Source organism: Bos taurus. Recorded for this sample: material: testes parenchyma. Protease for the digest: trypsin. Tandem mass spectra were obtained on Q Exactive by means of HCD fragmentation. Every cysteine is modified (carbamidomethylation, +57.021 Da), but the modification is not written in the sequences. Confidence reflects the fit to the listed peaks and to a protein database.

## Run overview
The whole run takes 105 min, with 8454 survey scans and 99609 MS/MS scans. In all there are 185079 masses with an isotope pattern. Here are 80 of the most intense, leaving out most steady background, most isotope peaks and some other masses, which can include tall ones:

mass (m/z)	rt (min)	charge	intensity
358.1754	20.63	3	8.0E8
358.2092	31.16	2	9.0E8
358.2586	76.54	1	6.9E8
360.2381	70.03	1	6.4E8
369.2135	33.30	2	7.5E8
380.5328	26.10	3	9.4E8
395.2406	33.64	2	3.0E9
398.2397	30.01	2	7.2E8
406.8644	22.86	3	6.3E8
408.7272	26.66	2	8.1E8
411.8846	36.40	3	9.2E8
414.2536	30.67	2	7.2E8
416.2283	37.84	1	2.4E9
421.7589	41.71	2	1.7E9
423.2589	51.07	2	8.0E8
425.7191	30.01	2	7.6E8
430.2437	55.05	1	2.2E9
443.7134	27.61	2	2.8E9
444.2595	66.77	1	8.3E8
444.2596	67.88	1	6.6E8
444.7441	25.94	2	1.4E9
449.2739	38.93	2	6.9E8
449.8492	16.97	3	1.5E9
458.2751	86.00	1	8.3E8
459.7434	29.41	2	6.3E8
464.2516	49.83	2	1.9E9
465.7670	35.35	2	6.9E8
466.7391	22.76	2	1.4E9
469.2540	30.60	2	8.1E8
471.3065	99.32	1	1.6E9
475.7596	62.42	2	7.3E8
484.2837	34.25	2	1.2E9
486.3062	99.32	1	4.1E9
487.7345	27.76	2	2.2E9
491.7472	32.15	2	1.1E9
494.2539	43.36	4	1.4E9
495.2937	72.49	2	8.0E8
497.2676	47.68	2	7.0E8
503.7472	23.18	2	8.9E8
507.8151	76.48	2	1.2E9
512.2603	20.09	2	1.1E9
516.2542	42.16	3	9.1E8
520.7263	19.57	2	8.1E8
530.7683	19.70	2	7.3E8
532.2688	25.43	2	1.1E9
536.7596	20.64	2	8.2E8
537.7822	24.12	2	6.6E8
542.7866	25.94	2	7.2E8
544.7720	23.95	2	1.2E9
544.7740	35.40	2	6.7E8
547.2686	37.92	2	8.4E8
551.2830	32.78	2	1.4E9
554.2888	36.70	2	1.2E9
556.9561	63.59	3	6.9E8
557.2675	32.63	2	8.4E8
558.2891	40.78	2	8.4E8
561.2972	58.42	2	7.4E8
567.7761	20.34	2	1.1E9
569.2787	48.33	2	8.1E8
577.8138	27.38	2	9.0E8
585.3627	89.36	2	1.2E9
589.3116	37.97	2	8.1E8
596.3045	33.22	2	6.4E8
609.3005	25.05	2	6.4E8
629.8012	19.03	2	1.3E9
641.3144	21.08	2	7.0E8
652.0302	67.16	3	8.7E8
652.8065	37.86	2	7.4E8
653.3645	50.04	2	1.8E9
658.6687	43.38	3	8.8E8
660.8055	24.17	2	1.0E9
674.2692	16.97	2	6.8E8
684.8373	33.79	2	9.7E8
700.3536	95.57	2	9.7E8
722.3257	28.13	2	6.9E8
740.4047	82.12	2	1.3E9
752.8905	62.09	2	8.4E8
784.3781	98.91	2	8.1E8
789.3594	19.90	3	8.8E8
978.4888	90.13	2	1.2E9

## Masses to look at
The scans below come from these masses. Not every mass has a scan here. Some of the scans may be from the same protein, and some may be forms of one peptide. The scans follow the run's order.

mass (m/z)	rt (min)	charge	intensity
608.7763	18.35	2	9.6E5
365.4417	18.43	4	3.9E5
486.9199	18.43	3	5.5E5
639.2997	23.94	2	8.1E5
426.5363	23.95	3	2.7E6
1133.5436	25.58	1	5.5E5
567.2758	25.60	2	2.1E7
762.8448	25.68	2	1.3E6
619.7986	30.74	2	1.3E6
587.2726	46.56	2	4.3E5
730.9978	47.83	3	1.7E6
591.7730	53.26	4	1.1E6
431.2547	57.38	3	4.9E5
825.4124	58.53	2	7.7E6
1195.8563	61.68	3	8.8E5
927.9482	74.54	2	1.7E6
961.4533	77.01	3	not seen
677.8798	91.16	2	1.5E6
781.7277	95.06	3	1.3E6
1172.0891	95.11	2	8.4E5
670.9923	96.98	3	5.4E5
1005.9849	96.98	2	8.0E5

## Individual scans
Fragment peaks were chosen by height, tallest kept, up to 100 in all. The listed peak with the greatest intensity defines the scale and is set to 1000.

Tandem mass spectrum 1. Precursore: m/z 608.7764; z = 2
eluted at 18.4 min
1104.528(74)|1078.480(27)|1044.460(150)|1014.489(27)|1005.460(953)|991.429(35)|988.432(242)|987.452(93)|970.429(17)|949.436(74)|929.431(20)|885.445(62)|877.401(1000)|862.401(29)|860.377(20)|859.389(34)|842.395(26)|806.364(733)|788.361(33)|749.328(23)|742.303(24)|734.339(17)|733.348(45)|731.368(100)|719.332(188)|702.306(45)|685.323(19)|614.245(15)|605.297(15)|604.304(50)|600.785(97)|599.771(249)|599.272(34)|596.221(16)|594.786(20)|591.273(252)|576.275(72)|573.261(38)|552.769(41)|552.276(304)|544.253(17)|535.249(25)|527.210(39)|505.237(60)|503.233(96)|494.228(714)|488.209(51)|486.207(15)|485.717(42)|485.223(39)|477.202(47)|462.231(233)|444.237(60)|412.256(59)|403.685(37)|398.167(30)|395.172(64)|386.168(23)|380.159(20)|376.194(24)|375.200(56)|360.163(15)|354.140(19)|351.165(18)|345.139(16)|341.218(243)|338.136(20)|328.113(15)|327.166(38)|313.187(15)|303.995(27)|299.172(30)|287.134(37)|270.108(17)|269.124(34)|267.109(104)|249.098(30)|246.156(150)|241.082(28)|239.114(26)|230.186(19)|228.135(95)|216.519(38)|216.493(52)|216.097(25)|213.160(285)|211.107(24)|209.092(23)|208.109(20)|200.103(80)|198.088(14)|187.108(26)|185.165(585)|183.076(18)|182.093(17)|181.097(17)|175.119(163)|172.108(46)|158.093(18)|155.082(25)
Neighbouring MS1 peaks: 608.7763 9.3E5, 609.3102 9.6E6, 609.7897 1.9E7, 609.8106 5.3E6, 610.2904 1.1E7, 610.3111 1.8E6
ID: QPEEEVENSR (0.90)
Fragment matches: 599.771 (parent-H2O++), 175.119 (y1+), 505.237 (y4+), 488.209 (y4-NH3+), 604.304 (y5+), 733.348 (y6+), 327.166 (a3+), 991.429 (y8+), 376.194 (y3+), 209.092 (b2-NH3+), 208.109 (b2-H2O+), 338.136 (b3-NH3+), 158.093 (y1-NH3+), 596.221 (b5-NH3+)

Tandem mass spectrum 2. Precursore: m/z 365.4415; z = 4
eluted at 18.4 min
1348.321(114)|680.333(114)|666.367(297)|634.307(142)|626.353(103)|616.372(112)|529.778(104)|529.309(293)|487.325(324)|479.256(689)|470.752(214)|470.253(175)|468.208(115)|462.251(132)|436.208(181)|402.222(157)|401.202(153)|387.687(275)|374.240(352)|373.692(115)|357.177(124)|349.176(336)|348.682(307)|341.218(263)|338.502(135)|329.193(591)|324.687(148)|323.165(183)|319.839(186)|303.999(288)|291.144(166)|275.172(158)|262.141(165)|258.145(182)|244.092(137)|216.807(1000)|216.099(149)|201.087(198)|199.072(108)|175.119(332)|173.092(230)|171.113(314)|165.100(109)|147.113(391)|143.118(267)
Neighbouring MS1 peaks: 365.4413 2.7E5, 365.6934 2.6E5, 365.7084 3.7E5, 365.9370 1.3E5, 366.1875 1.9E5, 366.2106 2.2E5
ID: VAETTPGHHTVPGR (0.99)
Fragment matches: 479.256 (y9++), 329.193 (y3+), 175.119 (y1+), 171.113 (b2+), 666.367 (y6+), 529.309 (y5+), 143.118 (a2+), 319.839 (y9+++), 470.253 (y9-H2O++), 402.222 (y7++), 401.202 (b4+), 324.687 (y6-H2O++), 357.177 (int TTPG), 165.100 (y3++), 529.778 (y10++)

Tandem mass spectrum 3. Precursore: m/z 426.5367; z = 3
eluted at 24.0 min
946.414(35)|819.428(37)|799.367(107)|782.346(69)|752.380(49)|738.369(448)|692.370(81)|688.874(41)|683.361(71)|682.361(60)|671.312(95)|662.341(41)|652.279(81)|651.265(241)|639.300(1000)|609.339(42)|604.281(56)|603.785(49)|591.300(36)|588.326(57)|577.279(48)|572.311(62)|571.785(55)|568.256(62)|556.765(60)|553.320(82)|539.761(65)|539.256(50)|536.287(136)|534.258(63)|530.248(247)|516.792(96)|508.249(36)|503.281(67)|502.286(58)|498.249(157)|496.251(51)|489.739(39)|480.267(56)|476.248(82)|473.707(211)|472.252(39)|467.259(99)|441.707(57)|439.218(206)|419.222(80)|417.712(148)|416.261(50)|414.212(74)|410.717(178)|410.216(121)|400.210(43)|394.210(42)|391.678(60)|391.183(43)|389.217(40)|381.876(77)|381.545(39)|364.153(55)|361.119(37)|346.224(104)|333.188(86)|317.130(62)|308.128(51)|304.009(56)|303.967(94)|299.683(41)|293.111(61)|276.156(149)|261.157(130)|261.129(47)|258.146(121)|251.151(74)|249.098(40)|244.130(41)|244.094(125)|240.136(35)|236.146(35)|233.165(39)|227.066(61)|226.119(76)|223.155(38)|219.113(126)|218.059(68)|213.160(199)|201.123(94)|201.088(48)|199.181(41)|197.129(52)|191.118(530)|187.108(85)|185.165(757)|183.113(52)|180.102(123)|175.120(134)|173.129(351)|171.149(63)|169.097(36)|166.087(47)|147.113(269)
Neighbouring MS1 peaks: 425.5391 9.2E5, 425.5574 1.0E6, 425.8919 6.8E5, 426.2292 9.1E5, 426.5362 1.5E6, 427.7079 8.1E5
ID: AFLM[Oxidation]QHDSANK (0.99)
Fragment matches: 639.300 (parent++), 191.118 (a2+), 147.113 (y1+), 530.248 (y9++), 473.707 (b8++), 498.249 (y9-CH4SO++), 261.157 (y2+), 219.113 (b2+), 799.367 (y7+), 671.312 (y6+), 419.222 (y4+), 782.346 (y7-NH3+), 534.258 (y5+), 391.678 (y7-NH3++), 604.281 (y10++ isotope), 571.785 (y10-CH4SO++), 603.785 (y10++), 391.183 (y7-H2O++), 244.130 (y2-NH3+), 946.414 (b8+)

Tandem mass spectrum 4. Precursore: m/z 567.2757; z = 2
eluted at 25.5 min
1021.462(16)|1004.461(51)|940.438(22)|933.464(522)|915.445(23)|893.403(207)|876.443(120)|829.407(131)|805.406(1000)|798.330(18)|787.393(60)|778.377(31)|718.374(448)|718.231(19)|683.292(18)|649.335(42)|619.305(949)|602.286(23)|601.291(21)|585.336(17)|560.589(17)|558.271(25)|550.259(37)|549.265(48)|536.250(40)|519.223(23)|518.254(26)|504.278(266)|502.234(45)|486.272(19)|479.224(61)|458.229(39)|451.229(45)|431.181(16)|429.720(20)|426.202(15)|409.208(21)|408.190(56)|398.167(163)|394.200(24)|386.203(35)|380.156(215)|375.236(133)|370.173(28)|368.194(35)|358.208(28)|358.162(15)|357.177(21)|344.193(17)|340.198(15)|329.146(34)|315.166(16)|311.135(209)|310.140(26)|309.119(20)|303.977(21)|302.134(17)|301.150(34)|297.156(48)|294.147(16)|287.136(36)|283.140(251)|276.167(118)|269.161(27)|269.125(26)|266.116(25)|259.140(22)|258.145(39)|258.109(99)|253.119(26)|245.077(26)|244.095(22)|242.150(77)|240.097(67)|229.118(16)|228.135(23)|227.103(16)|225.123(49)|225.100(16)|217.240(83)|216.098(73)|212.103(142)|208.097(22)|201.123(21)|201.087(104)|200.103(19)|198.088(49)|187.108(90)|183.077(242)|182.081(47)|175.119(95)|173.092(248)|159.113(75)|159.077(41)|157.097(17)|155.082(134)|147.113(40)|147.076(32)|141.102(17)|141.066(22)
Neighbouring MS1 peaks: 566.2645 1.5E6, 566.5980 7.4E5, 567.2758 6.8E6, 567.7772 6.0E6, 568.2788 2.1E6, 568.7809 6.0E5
ID: EAGASVDEVTR (0.99)
Fragment matches: 805.406 (y7+), 619.305 (y5+), 933.464 (y9+), 718.374 (y6+), 504.278 (y4+), 173.092 (a2+), 183.077 (b2-H2O+), 311.135 (b4-H2O+), 398.167 (b5-H2O+), 375.236 (y3+), 876.443 (y8+), 276.167 (y2+), 201.087 (b2+), 258.109 (b3+), 175.119 (y1+), 187.108 (int SV), 159.113 (int SV-CO), 216.098 (int GAS), 240.097 (b3-H2O+), 787.393 (y7-H2O+), 198.088 (int GAS-H2O), 159.077 (int AS), 458.229 (y9-H2O++), 258.145 (int ASV), 287.136 (int AGAS), 301.150 (y5-H2O++), 329.146 (b4+), 358.208 (y3-NH3+), 245.077 (int DE), 558.271 (parent-H2O++), 394.200 (y7-H2O++), 915.445 (y9-H2O+), 259.140 (y2-NH3+), 141.066 (int AS-H2O), 201.123 (int VT), 601.291 (y5-H2O+), 429.720 (y8-H2O++), 200.103 (int AGA), 486.272 (y4-H2O+), 302.134 (int SVD), 431.181 (int SVDE), 229.118 (int EV), 315.166 (int GASV)

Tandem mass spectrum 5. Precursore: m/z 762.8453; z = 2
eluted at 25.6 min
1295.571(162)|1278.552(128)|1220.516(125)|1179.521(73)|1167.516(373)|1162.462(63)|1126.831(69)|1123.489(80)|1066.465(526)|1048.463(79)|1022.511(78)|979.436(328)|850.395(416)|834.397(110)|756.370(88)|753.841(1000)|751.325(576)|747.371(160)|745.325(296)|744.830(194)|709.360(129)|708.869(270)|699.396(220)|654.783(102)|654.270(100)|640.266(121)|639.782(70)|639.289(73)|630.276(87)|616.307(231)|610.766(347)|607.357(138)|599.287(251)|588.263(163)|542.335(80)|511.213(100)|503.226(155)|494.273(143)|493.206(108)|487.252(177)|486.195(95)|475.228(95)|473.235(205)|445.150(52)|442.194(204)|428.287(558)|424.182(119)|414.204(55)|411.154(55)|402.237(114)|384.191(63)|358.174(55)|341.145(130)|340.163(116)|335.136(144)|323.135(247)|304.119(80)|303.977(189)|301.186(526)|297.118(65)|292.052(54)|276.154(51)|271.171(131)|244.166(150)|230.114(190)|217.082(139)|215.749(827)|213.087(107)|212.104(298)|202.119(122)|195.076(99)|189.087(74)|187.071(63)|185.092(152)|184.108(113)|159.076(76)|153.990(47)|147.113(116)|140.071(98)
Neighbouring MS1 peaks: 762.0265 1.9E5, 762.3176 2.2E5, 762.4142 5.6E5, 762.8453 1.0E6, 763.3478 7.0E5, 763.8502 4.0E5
ID: QTQTSEVYDGDGPK (0.99)
Fragment matches: 753.841 (parent-H2O++), 751.325 (y7+), 1066.465 (y10+), 301.186 (y3+), 850.395 (y8+), 1167.516 (y11+), 979.436 (y9+), 212.104 (b2-H2O+), 473.235 (y5+), 442.194 (b4-NH3+), 230.114 (b2+), 588.263 (y6+), 1295.571 (y12+), 244.166 (y2+), 217.082 (int SE), 341.145 (b3-NH3+), 1278.552 (y12-NH3+), 202.119 (a2+), 340.163 (b3-H2O+), 147.113 (y1+), 213.087 (b2-NH3+), 1048.463 (y10-H2O+), 189.087 (int TS), 639.289 (y12-H2O++), 639.782 (y12-NH3++), 358.174 (b3+)

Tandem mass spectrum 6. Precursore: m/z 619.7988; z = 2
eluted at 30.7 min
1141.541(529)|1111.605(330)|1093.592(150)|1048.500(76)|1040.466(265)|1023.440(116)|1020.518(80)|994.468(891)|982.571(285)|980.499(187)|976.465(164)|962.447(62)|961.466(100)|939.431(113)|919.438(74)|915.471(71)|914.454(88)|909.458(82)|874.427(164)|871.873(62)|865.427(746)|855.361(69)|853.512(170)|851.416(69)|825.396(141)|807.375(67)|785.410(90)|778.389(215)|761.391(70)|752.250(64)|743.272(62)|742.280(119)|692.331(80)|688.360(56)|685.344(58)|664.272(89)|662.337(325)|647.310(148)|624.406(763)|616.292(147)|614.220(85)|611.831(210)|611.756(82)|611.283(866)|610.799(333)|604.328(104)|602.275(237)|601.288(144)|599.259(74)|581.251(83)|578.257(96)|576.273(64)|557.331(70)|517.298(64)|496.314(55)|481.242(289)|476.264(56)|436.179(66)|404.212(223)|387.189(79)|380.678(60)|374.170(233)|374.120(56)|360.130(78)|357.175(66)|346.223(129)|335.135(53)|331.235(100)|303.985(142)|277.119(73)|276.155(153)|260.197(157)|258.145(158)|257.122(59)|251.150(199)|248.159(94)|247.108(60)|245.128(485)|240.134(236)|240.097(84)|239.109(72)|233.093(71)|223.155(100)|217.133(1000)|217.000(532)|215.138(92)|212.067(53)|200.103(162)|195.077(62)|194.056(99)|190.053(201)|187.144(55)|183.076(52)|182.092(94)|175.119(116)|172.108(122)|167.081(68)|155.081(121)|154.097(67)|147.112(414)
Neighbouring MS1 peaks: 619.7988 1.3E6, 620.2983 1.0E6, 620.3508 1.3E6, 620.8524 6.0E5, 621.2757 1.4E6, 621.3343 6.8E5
ID: PFESSSSIGAEK (0.99)
Fragment matches: 217.133 (a2+), 994.468 (y10+), 611.283 (parent-NH3++), 865.427 (y9+), 1141.541 (y11+), 245.128 (b2+), 147.112 (y1+), 610.799 (parent-H2O++), 374.170 (b3+), 404.212 (y4+), 778.389 (y8+), 976.465 (y10-H2O+), 258.145 (y2-H2O+), 276.155 (y2+), 604.328 (y6+), 387.189 (y4-NH3+), 517.298 (y5+)

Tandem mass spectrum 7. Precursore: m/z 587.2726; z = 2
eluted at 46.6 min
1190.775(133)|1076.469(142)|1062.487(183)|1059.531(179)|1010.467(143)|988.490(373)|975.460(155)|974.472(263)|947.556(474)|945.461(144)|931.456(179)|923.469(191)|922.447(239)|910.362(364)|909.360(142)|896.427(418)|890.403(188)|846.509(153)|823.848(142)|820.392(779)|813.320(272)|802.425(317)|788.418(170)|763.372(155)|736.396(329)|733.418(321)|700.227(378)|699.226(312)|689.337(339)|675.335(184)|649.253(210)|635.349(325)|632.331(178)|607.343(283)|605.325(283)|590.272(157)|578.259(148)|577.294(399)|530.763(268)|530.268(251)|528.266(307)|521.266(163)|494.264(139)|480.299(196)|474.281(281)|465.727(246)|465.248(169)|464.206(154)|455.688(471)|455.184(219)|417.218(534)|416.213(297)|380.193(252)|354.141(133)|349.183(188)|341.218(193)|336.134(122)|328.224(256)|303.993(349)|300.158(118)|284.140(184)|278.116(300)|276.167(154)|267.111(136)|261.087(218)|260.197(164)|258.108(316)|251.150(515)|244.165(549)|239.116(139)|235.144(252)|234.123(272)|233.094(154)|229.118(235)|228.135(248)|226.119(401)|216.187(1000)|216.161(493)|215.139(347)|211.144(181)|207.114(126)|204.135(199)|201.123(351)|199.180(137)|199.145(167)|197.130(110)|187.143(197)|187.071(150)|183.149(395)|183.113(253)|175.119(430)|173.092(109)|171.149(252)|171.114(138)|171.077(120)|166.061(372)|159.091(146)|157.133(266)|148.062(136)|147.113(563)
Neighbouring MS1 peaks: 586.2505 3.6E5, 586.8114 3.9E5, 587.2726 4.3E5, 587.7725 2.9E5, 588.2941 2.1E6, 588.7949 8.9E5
ID: YNCTGLNFGK (0.90)
Fragment matches: 147.113 (y1+), 896.427 (y8+), 736.396 (y7+), 635.349 (y6+), 278.116 (b2+), 261.087 (b2-NH3+), 204.135 (y2+), 465.248 (y4+), 578.259 (parent-H2O++), 1010.467 (y9+)

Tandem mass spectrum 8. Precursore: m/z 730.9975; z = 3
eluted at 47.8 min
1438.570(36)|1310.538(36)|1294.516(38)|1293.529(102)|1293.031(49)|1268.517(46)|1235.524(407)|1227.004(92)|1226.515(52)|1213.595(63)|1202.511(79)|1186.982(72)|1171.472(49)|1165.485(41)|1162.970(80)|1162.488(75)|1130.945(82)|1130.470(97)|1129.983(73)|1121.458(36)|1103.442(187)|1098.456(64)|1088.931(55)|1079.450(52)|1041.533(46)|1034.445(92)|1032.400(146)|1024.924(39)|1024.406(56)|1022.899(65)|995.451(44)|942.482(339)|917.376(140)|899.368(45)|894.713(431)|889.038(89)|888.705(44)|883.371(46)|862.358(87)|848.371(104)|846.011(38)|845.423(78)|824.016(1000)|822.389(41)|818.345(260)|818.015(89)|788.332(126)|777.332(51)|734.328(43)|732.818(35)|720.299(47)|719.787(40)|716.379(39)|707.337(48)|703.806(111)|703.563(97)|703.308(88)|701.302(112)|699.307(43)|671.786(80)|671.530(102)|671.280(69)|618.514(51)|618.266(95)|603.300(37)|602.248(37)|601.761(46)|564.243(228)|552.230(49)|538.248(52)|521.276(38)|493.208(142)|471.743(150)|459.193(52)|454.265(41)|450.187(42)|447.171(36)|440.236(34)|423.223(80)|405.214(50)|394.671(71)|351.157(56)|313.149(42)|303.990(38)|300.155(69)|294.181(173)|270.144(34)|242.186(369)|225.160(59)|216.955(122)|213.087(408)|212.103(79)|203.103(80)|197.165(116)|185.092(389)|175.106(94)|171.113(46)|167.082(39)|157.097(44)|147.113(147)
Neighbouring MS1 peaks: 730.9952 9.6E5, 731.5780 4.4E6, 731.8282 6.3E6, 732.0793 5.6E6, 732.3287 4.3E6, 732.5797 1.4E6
ID: TTEDTTEAEGDVPELYHQR (0.99)
Fragment matches: 185.092 (b2-H2O+), 942.482 (y7+), 471.743 (y7++), 175.106 (a2+), 203.103 (b2+), 423.223 (y6++), 845.423 (y6+), 1213.595 (y10+), 707.337 (y12++), 1041.533 (y8+), 822.389 (y14++), 716.379 (y5+), 521.276 (y8++), 603.300 (y4+), 447.171 (b4+), 440.236 (y3+)

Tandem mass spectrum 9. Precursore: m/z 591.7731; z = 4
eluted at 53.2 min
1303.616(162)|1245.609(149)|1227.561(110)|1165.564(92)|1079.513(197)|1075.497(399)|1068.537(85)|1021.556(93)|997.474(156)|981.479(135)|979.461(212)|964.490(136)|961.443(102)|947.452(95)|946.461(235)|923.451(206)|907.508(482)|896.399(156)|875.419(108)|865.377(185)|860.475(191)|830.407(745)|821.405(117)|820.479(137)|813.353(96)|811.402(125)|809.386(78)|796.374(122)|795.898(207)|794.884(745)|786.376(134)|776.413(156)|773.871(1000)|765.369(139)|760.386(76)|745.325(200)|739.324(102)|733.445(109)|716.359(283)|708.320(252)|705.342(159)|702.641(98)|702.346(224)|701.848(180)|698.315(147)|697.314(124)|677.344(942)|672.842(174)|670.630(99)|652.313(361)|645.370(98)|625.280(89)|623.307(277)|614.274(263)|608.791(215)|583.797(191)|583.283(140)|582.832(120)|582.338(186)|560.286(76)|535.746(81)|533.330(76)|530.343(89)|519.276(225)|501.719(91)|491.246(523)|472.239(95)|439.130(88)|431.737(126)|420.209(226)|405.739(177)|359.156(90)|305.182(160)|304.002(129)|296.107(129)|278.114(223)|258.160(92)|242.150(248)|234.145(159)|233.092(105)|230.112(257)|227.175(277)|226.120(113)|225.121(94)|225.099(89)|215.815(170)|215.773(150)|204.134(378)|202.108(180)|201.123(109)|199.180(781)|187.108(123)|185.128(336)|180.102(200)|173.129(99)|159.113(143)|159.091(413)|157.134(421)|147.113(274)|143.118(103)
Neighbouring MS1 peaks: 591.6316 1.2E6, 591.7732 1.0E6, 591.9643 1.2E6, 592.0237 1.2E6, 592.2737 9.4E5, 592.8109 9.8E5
ID: LQNGDLDHMIPQHCSGELDGK (0.90)
Fragment matches: 204.134 (y2+), 623.307 (b6-H2O+), 147.113 (y1+), 614.274 (y11++), 708.320 (y19+++), 242.150 (b2+), 608.791 (b11-H2O++), 865.377 (y8+), 705.342 (y7+), 187.108 (y2-NH3+), 739.324 (b7-NH3+), 225.121 (b2-NH3+), 501.719 (y9++)
Probably mixed in: LAWVSHDSTVSVADASK (3+), giving 185.128 (b2+), 234.145 (y2+), 305.182 (y3+), 420.209 (y4+), 491.246 (y5+), 677.344 (y7+), 776.413 (y8+), 964.490 (y10+), 997.474 (b9+), 1303.616 (y13+)

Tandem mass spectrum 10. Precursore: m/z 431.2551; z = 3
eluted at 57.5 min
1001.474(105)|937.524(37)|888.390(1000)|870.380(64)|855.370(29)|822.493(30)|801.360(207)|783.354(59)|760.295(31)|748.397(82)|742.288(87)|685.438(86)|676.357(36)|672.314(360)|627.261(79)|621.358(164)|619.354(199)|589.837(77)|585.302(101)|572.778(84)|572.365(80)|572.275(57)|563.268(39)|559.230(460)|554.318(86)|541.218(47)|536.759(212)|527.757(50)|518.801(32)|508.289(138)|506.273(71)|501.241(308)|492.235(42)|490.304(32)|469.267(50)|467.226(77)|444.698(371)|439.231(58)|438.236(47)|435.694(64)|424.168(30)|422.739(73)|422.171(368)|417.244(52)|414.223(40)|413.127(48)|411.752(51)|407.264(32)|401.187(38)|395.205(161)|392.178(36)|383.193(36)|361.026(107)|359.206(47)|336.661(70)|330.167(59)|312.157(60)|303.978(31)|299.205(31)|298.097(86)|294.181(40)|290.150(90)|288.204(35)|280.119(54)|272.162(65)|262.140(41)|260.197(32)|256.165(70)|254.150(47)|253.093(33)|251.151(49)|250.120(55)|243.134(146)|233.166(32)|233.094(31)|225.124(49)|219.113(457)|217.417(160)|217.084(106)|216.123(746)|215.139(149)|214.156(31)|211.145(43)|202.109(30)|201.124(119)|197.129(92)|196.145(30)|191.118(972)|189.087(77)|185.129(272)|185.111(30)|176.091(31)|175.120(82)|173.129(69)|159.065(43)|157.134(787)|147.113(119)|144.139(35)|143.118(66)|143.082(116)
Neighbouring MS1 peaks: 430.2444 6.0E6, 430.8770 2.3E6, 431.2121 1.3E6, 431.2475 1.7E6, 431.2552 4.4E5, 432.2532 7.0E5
ID: LAAVDHINAVIR (0.90)
Fragment matches: 157.134 (a2+), 185.129 (b2+), 554.318 (y10++), 685.438 (y6+), 175.120 (y1+), 589.837 (y11++), 256.165 (b3+), 411.752 (y7++), 469.267 (y8++), 937.524 (y8+), 288.204 (y2+), 518.801 (y9++), 822.493 (y7+)

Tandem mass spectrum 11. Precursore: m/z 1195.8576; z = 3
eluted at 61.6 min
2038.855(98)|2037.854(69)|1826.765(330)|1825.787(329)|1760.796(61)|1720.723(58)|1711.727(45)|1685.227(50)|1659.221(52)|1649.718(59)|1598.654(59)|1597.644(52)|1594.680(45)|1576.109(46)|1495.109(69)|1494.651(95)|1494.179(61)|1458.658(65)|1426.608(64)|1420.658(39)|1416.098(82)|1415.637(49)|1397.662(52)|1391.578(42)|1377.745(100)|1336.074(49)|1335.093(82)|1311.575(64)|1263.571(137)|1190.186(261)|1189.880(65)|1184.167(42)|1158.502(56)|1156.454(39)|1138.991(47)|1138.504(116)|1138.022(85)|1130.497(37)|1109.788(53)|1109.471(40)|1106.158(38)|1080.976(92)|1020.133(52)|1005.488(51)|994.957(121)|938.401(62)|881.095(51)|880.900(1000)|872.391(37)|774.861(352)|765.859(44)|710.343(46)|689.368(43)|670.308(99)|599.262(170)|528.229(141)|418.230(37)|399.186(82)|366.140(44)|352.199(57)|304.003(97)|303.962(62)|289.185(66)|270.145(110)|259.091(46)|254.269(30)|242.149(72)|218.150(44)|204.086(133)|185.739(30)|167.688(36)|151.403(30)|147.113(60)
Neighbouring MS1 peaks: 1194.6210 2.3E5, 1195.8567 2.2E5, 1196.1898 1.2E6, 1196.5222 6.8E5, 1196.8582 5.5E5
ID: [Acetyl]-AGVEEAASCGSHLNGDLDPDEREEGAASTAEEAAK (0.99)
Fragment matches: 880.900 (y17++), 774.861 (y15++), 1825.787 (b18+), 1190.186 (parent-NH3+++), 599.262 (b6+), 528.229 (b5+), 1263.571 (y13+), 994.957 (y19++), 270.145 (b3+), 670.308 (b7+), 2038.855 (b20+ isotope), 1080.976 (y21++), 1138.022 (y22++), 1335.093 (y26++), 399.186 (b4+), 242.149 (a3+), 2037.854 (b20+), 289.185 (y3+), 1458.658 (y28++), 1311.575 (b13+), 938.401 (y18++), 1494.179 (y29++), 1760.796 (y17+), 147.113 (y1+), 1598.654 (b16+ isotope), 1649.718 (y32-H2O++), 1597.644 (b16+), 1005.488 (y11+), 710.343 (y14++), 259.091 (int EE), 1711.727 (b34-NH3++), 765.859 (y15-H2O++), 218.150 (y2+), 418.230 (y4+), 872.391 (y17-NH3++)

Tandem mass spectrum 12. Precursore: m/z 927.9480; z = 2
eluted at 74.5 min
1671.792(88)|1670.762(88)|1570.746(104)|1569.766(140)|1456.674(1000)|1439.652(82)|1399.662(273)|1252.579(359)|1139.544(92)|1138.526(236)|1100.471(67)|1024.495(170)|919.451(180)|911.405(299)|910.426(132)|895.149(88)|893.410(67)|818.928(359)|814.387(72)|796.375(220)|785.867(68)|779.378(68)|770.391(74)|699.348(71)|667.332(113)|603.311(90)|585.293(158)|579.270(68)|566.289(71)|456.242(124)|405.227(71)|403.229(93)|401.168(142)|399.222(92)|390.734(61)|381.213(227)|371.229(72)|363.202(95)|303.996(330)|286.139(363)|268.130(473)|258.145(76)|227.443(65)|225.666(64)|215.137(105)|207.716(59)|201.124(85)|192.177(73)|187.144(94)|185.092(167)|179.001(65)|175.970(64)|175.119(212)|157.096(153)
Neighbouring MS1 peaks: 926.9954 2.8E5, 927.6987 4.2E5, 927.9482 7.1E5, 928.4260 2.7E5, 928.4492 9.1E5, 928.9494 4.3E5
ID: SPTIGFNNLDETYVER (0.99)
Fragment matches: 1456.674 (y12+), 268.130 (b3-H2O+), 286.139 (b3+), 1252.579 (y10+), 911.405 (y7+), 1399.662 (y11+), 1138.526 (y9+), 381.213 (b4-H2O+), 796.375 (y6+), 175.119 (y1+), 919.451 (parent-NH3++), 1024.495 (y8+), 185.092 (b2+), 585.293 (b6-H2O+), 157.096 (a2+), 1569.766 (y13+), 456.242 (b5+), 667.332 (y5+), 215.137 (int TI), 187.144 (int TI-CO), 403.229 (y3+), 399.222 (b4+), 603.311 (b6+), 1439.652 (y12-NH3+), 258.145 (a3+), 371.229 (a4+), 814.387 (b8-NH3+), 566.289 (y4+), 699.348 (b7-H2O+), 893.410 (y7-H2O+)

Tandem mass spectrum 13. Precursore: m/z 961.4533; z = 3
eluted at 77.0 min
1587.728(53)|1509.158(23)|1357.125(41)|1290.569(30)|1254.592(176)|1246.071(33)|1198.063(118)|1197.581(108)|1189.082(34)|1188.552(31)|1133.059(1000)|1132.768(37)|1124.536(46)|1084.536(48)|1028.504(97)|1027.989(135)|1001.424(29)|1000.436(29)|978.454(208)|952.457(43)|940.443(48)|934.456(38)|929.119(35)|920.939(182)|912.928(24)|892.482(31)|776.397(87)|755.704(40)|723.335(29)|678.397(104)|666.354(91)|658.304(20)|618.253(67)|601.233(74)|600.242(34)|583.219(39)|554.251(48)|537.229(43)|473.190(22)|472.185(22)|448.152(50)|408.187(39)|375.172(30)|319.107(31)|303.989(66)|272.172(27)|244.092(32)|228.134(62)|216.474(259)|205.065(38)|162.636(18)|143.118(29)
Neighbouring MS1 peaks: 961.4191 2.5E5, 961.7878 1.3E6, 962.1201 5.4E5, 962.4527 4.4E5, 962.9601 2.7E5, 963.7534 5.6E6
ID: GIGM[Oxidation]NEPLVDCEGYPRADVDLYQVR (0.99)
Fragment matches: 1133.059 (y19++), 978.454 (y16++), 920.939 (y15++), 1254.592 (y21++), 1027.989 (y17++), 1197.581 (y20++), 678.397 (y5+), 666.354 (y11++), 776.397 (y13++), 601.233 (b6-NH3+), 618.253 (b6+), 228.134 (b3+), 448.152 (int GM[Oxidation]NE), 1084.536 (y18++), 1124.536 (y19-NH3++), 205.065 (int GM[Oxidation]), 600.242 (b6-H2O+), 1189.082 (y20-NH3++), 1246.071 (y21-NH3++), 244.092 (int NE), 892.482 (y7+), 1188.552 (y20-H2O++), 319.107 (int GM[Oxidation]N), 375.172 (b4+), 143.118 (a2+), 472.185 (b5-NH3+)

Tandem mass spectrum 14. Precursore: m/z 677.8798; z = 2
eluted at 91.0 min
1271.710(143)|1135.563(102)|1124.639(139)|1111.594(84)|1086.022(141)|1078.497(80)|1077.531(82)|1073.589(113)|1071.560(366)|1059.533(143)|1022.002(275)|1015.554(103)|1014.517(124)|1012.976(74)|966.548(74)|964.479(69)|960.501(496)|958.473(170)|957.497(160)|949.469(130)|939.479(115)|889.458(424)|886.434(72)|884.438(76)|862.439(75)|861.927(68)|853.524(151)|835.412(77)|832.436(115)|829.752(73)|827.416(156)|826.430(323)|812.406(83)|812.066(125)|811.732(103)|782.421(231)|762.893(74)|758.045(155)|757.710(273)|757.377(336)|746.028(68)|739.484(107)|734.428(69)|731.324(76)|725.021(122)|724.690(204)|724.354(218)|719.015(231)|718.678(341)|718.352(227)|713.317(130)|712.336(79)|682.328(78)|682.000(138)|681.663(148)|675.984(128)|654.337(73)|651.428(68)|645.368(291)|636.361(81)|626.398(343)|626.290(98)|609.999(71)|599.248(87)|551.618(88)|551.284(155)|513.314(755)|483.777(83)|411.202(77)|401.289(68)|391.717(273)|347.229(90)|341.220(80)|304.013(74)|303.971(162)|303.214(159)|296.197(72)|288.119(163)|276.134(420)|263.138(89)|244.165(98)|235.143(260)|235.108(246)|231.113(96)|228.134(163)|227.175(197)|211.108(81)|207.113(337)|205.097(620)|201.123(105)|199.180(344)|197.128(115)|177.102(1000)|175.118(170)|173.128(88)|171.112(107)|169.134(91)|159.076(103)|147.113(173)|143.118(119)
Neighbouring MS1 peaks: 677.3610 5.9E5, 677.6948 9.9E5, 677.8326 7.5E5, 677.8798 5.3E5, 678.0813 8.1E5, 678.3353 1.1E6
ID: GLLGCN[Deamidated]IIPLQR (0.50) or something else (0.50)
Fragment matches: 513.314 (y4+), 1071.560 (y9+), 626.398 (y5+), 175.118 (y1+), 143.118 (a2+), 171.112 (b2+), 739.484 (y6+), 599.248 (b6-NH3+), 341.220 (b4+), 712.336 (b7-NH3+)

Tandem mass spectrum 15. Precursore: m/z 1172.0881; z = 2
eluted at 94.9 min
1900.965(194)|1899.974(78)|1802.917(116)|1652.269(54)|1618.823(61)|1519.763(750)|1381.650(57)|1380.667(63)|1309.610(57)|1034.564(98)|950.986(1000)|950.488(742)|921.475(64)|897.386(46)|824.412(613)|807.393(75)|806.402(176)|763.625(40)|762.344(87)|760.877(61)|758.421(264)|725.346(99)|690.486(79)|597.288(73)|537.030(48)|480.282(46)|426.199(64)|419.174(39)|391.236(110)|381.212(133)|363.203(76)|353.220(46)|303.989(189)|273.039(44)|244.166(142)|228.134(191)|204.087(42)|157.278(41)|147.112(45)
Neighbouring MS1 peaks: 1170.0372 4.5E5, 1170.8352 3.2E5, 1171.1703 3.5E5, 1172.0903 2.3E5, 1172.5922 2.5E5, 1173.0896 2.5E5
ID: VQTDPPSVPICDLYPNGVFPK (0.99)
Fragment matches: 950.986 (y17++ isotope), 1519.763 (y13+), 950.488 (y17++), 824.412 (b8+), 758.421 (y7+), 228.134 (b2+), 806.402 (b8-H2O+), 244.166 (y2+), 381.212 (int PPSV), 1802.917 (y16+), 391.236 (y3+), 725.346 (b7+), 1034.564 (b10+), 1899.974 (y17+), 807.393 (b8-NH3+), 921.475 (b9+), 426.199 (b4-H2O+), 1618.823 (y14+), 1309.610 (b12+), 147.112 (y1+)

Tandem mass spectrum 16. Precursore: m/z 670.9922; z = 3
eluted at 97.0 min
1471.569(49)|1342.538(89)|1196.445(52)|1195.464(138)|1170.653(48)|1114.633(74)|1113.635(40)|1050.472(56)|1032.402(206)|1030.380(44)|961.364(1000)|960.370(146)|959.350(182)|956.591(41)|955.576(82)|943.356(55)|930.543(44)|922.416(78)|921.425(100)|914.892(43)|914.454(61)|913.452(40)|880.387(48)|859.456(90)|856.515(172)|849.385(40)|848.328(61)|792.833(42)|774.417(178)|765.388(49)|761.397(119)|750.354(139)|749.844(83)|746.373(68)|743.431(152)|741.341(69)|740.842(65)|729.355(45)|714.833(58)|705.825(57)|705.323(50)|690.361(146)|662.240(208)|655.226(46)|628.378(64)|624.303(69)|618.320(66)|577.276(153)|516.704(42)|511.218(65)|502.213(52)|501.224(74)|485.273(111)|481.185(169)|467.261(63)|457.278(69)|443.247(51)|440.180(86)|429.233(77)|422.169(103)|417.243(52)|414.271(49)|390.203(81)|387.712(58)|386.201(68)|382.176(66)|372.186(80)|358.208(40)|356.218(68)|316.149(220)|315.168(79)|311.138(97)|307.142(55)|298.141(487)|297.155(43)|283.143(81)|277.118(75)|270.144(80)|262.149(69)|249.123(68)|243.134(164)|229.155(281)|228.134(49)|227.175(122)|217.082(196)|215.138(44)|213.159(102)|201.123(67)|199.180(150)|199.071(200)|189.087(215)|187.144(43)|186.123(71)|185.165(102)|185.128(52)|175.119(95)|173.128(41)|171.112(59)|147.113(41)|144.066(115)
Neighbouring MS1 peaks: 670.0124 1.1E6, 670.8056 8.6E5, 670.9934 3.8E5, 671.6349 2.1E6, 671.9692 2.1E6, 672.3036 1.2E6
ID: EFQEFCPTILQQLDSR (0.90)
Fragment matches: 175.119 (y1+), 859.456 (y7+), 277.118 (b2+), 262.149 (y2+), 249.123 (a2+), 746.373 (y6+), 618.320 (y5+), 1170.653 (y10+), 729.355 (y6-NH3+)
Probably mixed in: LGGSAVISLEGKPL (2+), giving 171.112 (b2+), 228.134 (b3+), 229.155 (y2+), 315.168 (b4+), 386.201 (b5+), 414.271 (y4+), 485.273 (b6+), 743.431 (y7+), 856.515 (y8+), 955.576 (y9+)

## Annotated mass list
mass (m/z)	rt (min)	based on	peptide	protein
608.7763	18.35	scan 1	QPEEEVENSR	PCM1
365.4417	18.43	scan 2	VAETTPGHHTVPGR	PCM1
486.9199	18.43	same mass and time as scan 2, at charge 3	VAETTPGHHTVPGR	PCM1
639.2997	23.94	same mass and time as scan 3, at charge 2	AFLM[Oxidation]QHDSANK	LONP1
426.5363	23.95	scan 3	AFLM[Oxidation]QHDSANK	LONP1
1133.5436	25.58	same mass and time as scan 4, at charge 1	EAGASVDEVTR	METAP2
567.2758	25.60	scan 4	EAGASVDEVTR	METAP2
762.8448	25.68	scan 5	QTQTSEVYDGDGPK	PCM1
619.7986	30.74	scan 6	PFESSSSIGAEK	PCM1
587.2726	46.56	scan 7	YNCTGLNFGK	TMX2
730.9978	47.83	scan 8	TTEDTTEAEGDVPELYHQR	KIFBP
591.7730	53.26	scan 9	LQNGDLDHMIPQHCSGELDGK	SLC39A14
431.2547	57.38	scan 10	LAAVDHINAVIR	IQGAP2
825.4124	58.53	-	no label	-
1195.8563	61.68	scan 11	[Acetyl]-AGVEEAASCGSHLNGDLDPDEREEGAASTAEEAAK	METAP2
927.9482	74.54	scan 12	SPTIGFNNLDETYVER	IQGAP2
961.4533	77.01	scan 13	GIGM[Oxidation]NEPLVDCEGYPRADVDLYQVR	PSMD9
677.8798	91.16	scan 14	GLLGCN[Deamidated]IIPLQR (only a guess)	PSMD9, if the peptide is right
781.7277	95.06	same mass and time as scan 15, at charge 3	VQTDPPSVPICDLYPNGVFPK	METAP2
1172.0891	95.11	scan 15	VQTDPPSVPICDLYPNGVFPK	METAP2
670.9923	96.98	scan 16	EFQEFCPTILQQLDSR	SLC39A14
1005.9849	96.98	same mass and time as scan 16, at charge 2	EFQEFCPTILQQLDSR	SLC39A14

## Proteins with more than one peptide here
- Scans 1, 2, 5 and 6: 4 peptides of Pericentriolar material 1 (PCM1, A0A3Q1LX22). These scans cover residues 425-438, 1313-1324, 1330-1339 and 1881-1894 of its 2158 residues.
- Scans 4, 11 and 15: 3 peptides of Methionine aminopeptidase 2 (METAP2, Q3ZC89). These scans cover residues 2-36, 58-68 and 110-130 of its 477 residues.
- Scans 9 and 16: 2 peptides of Metal cation symporter ZIP14 (SLC39A14, A5D7L5). These scans cover residues 111-126 and 275-295 of its 490 residues.
- Scans 10 and 12: 2 peptides of IQ motif containing GTPase activating protein 2 (IQGAP2, A0AAA9TLU6). These scans cover residues 308-319 and 400-415 of its 1579 residues.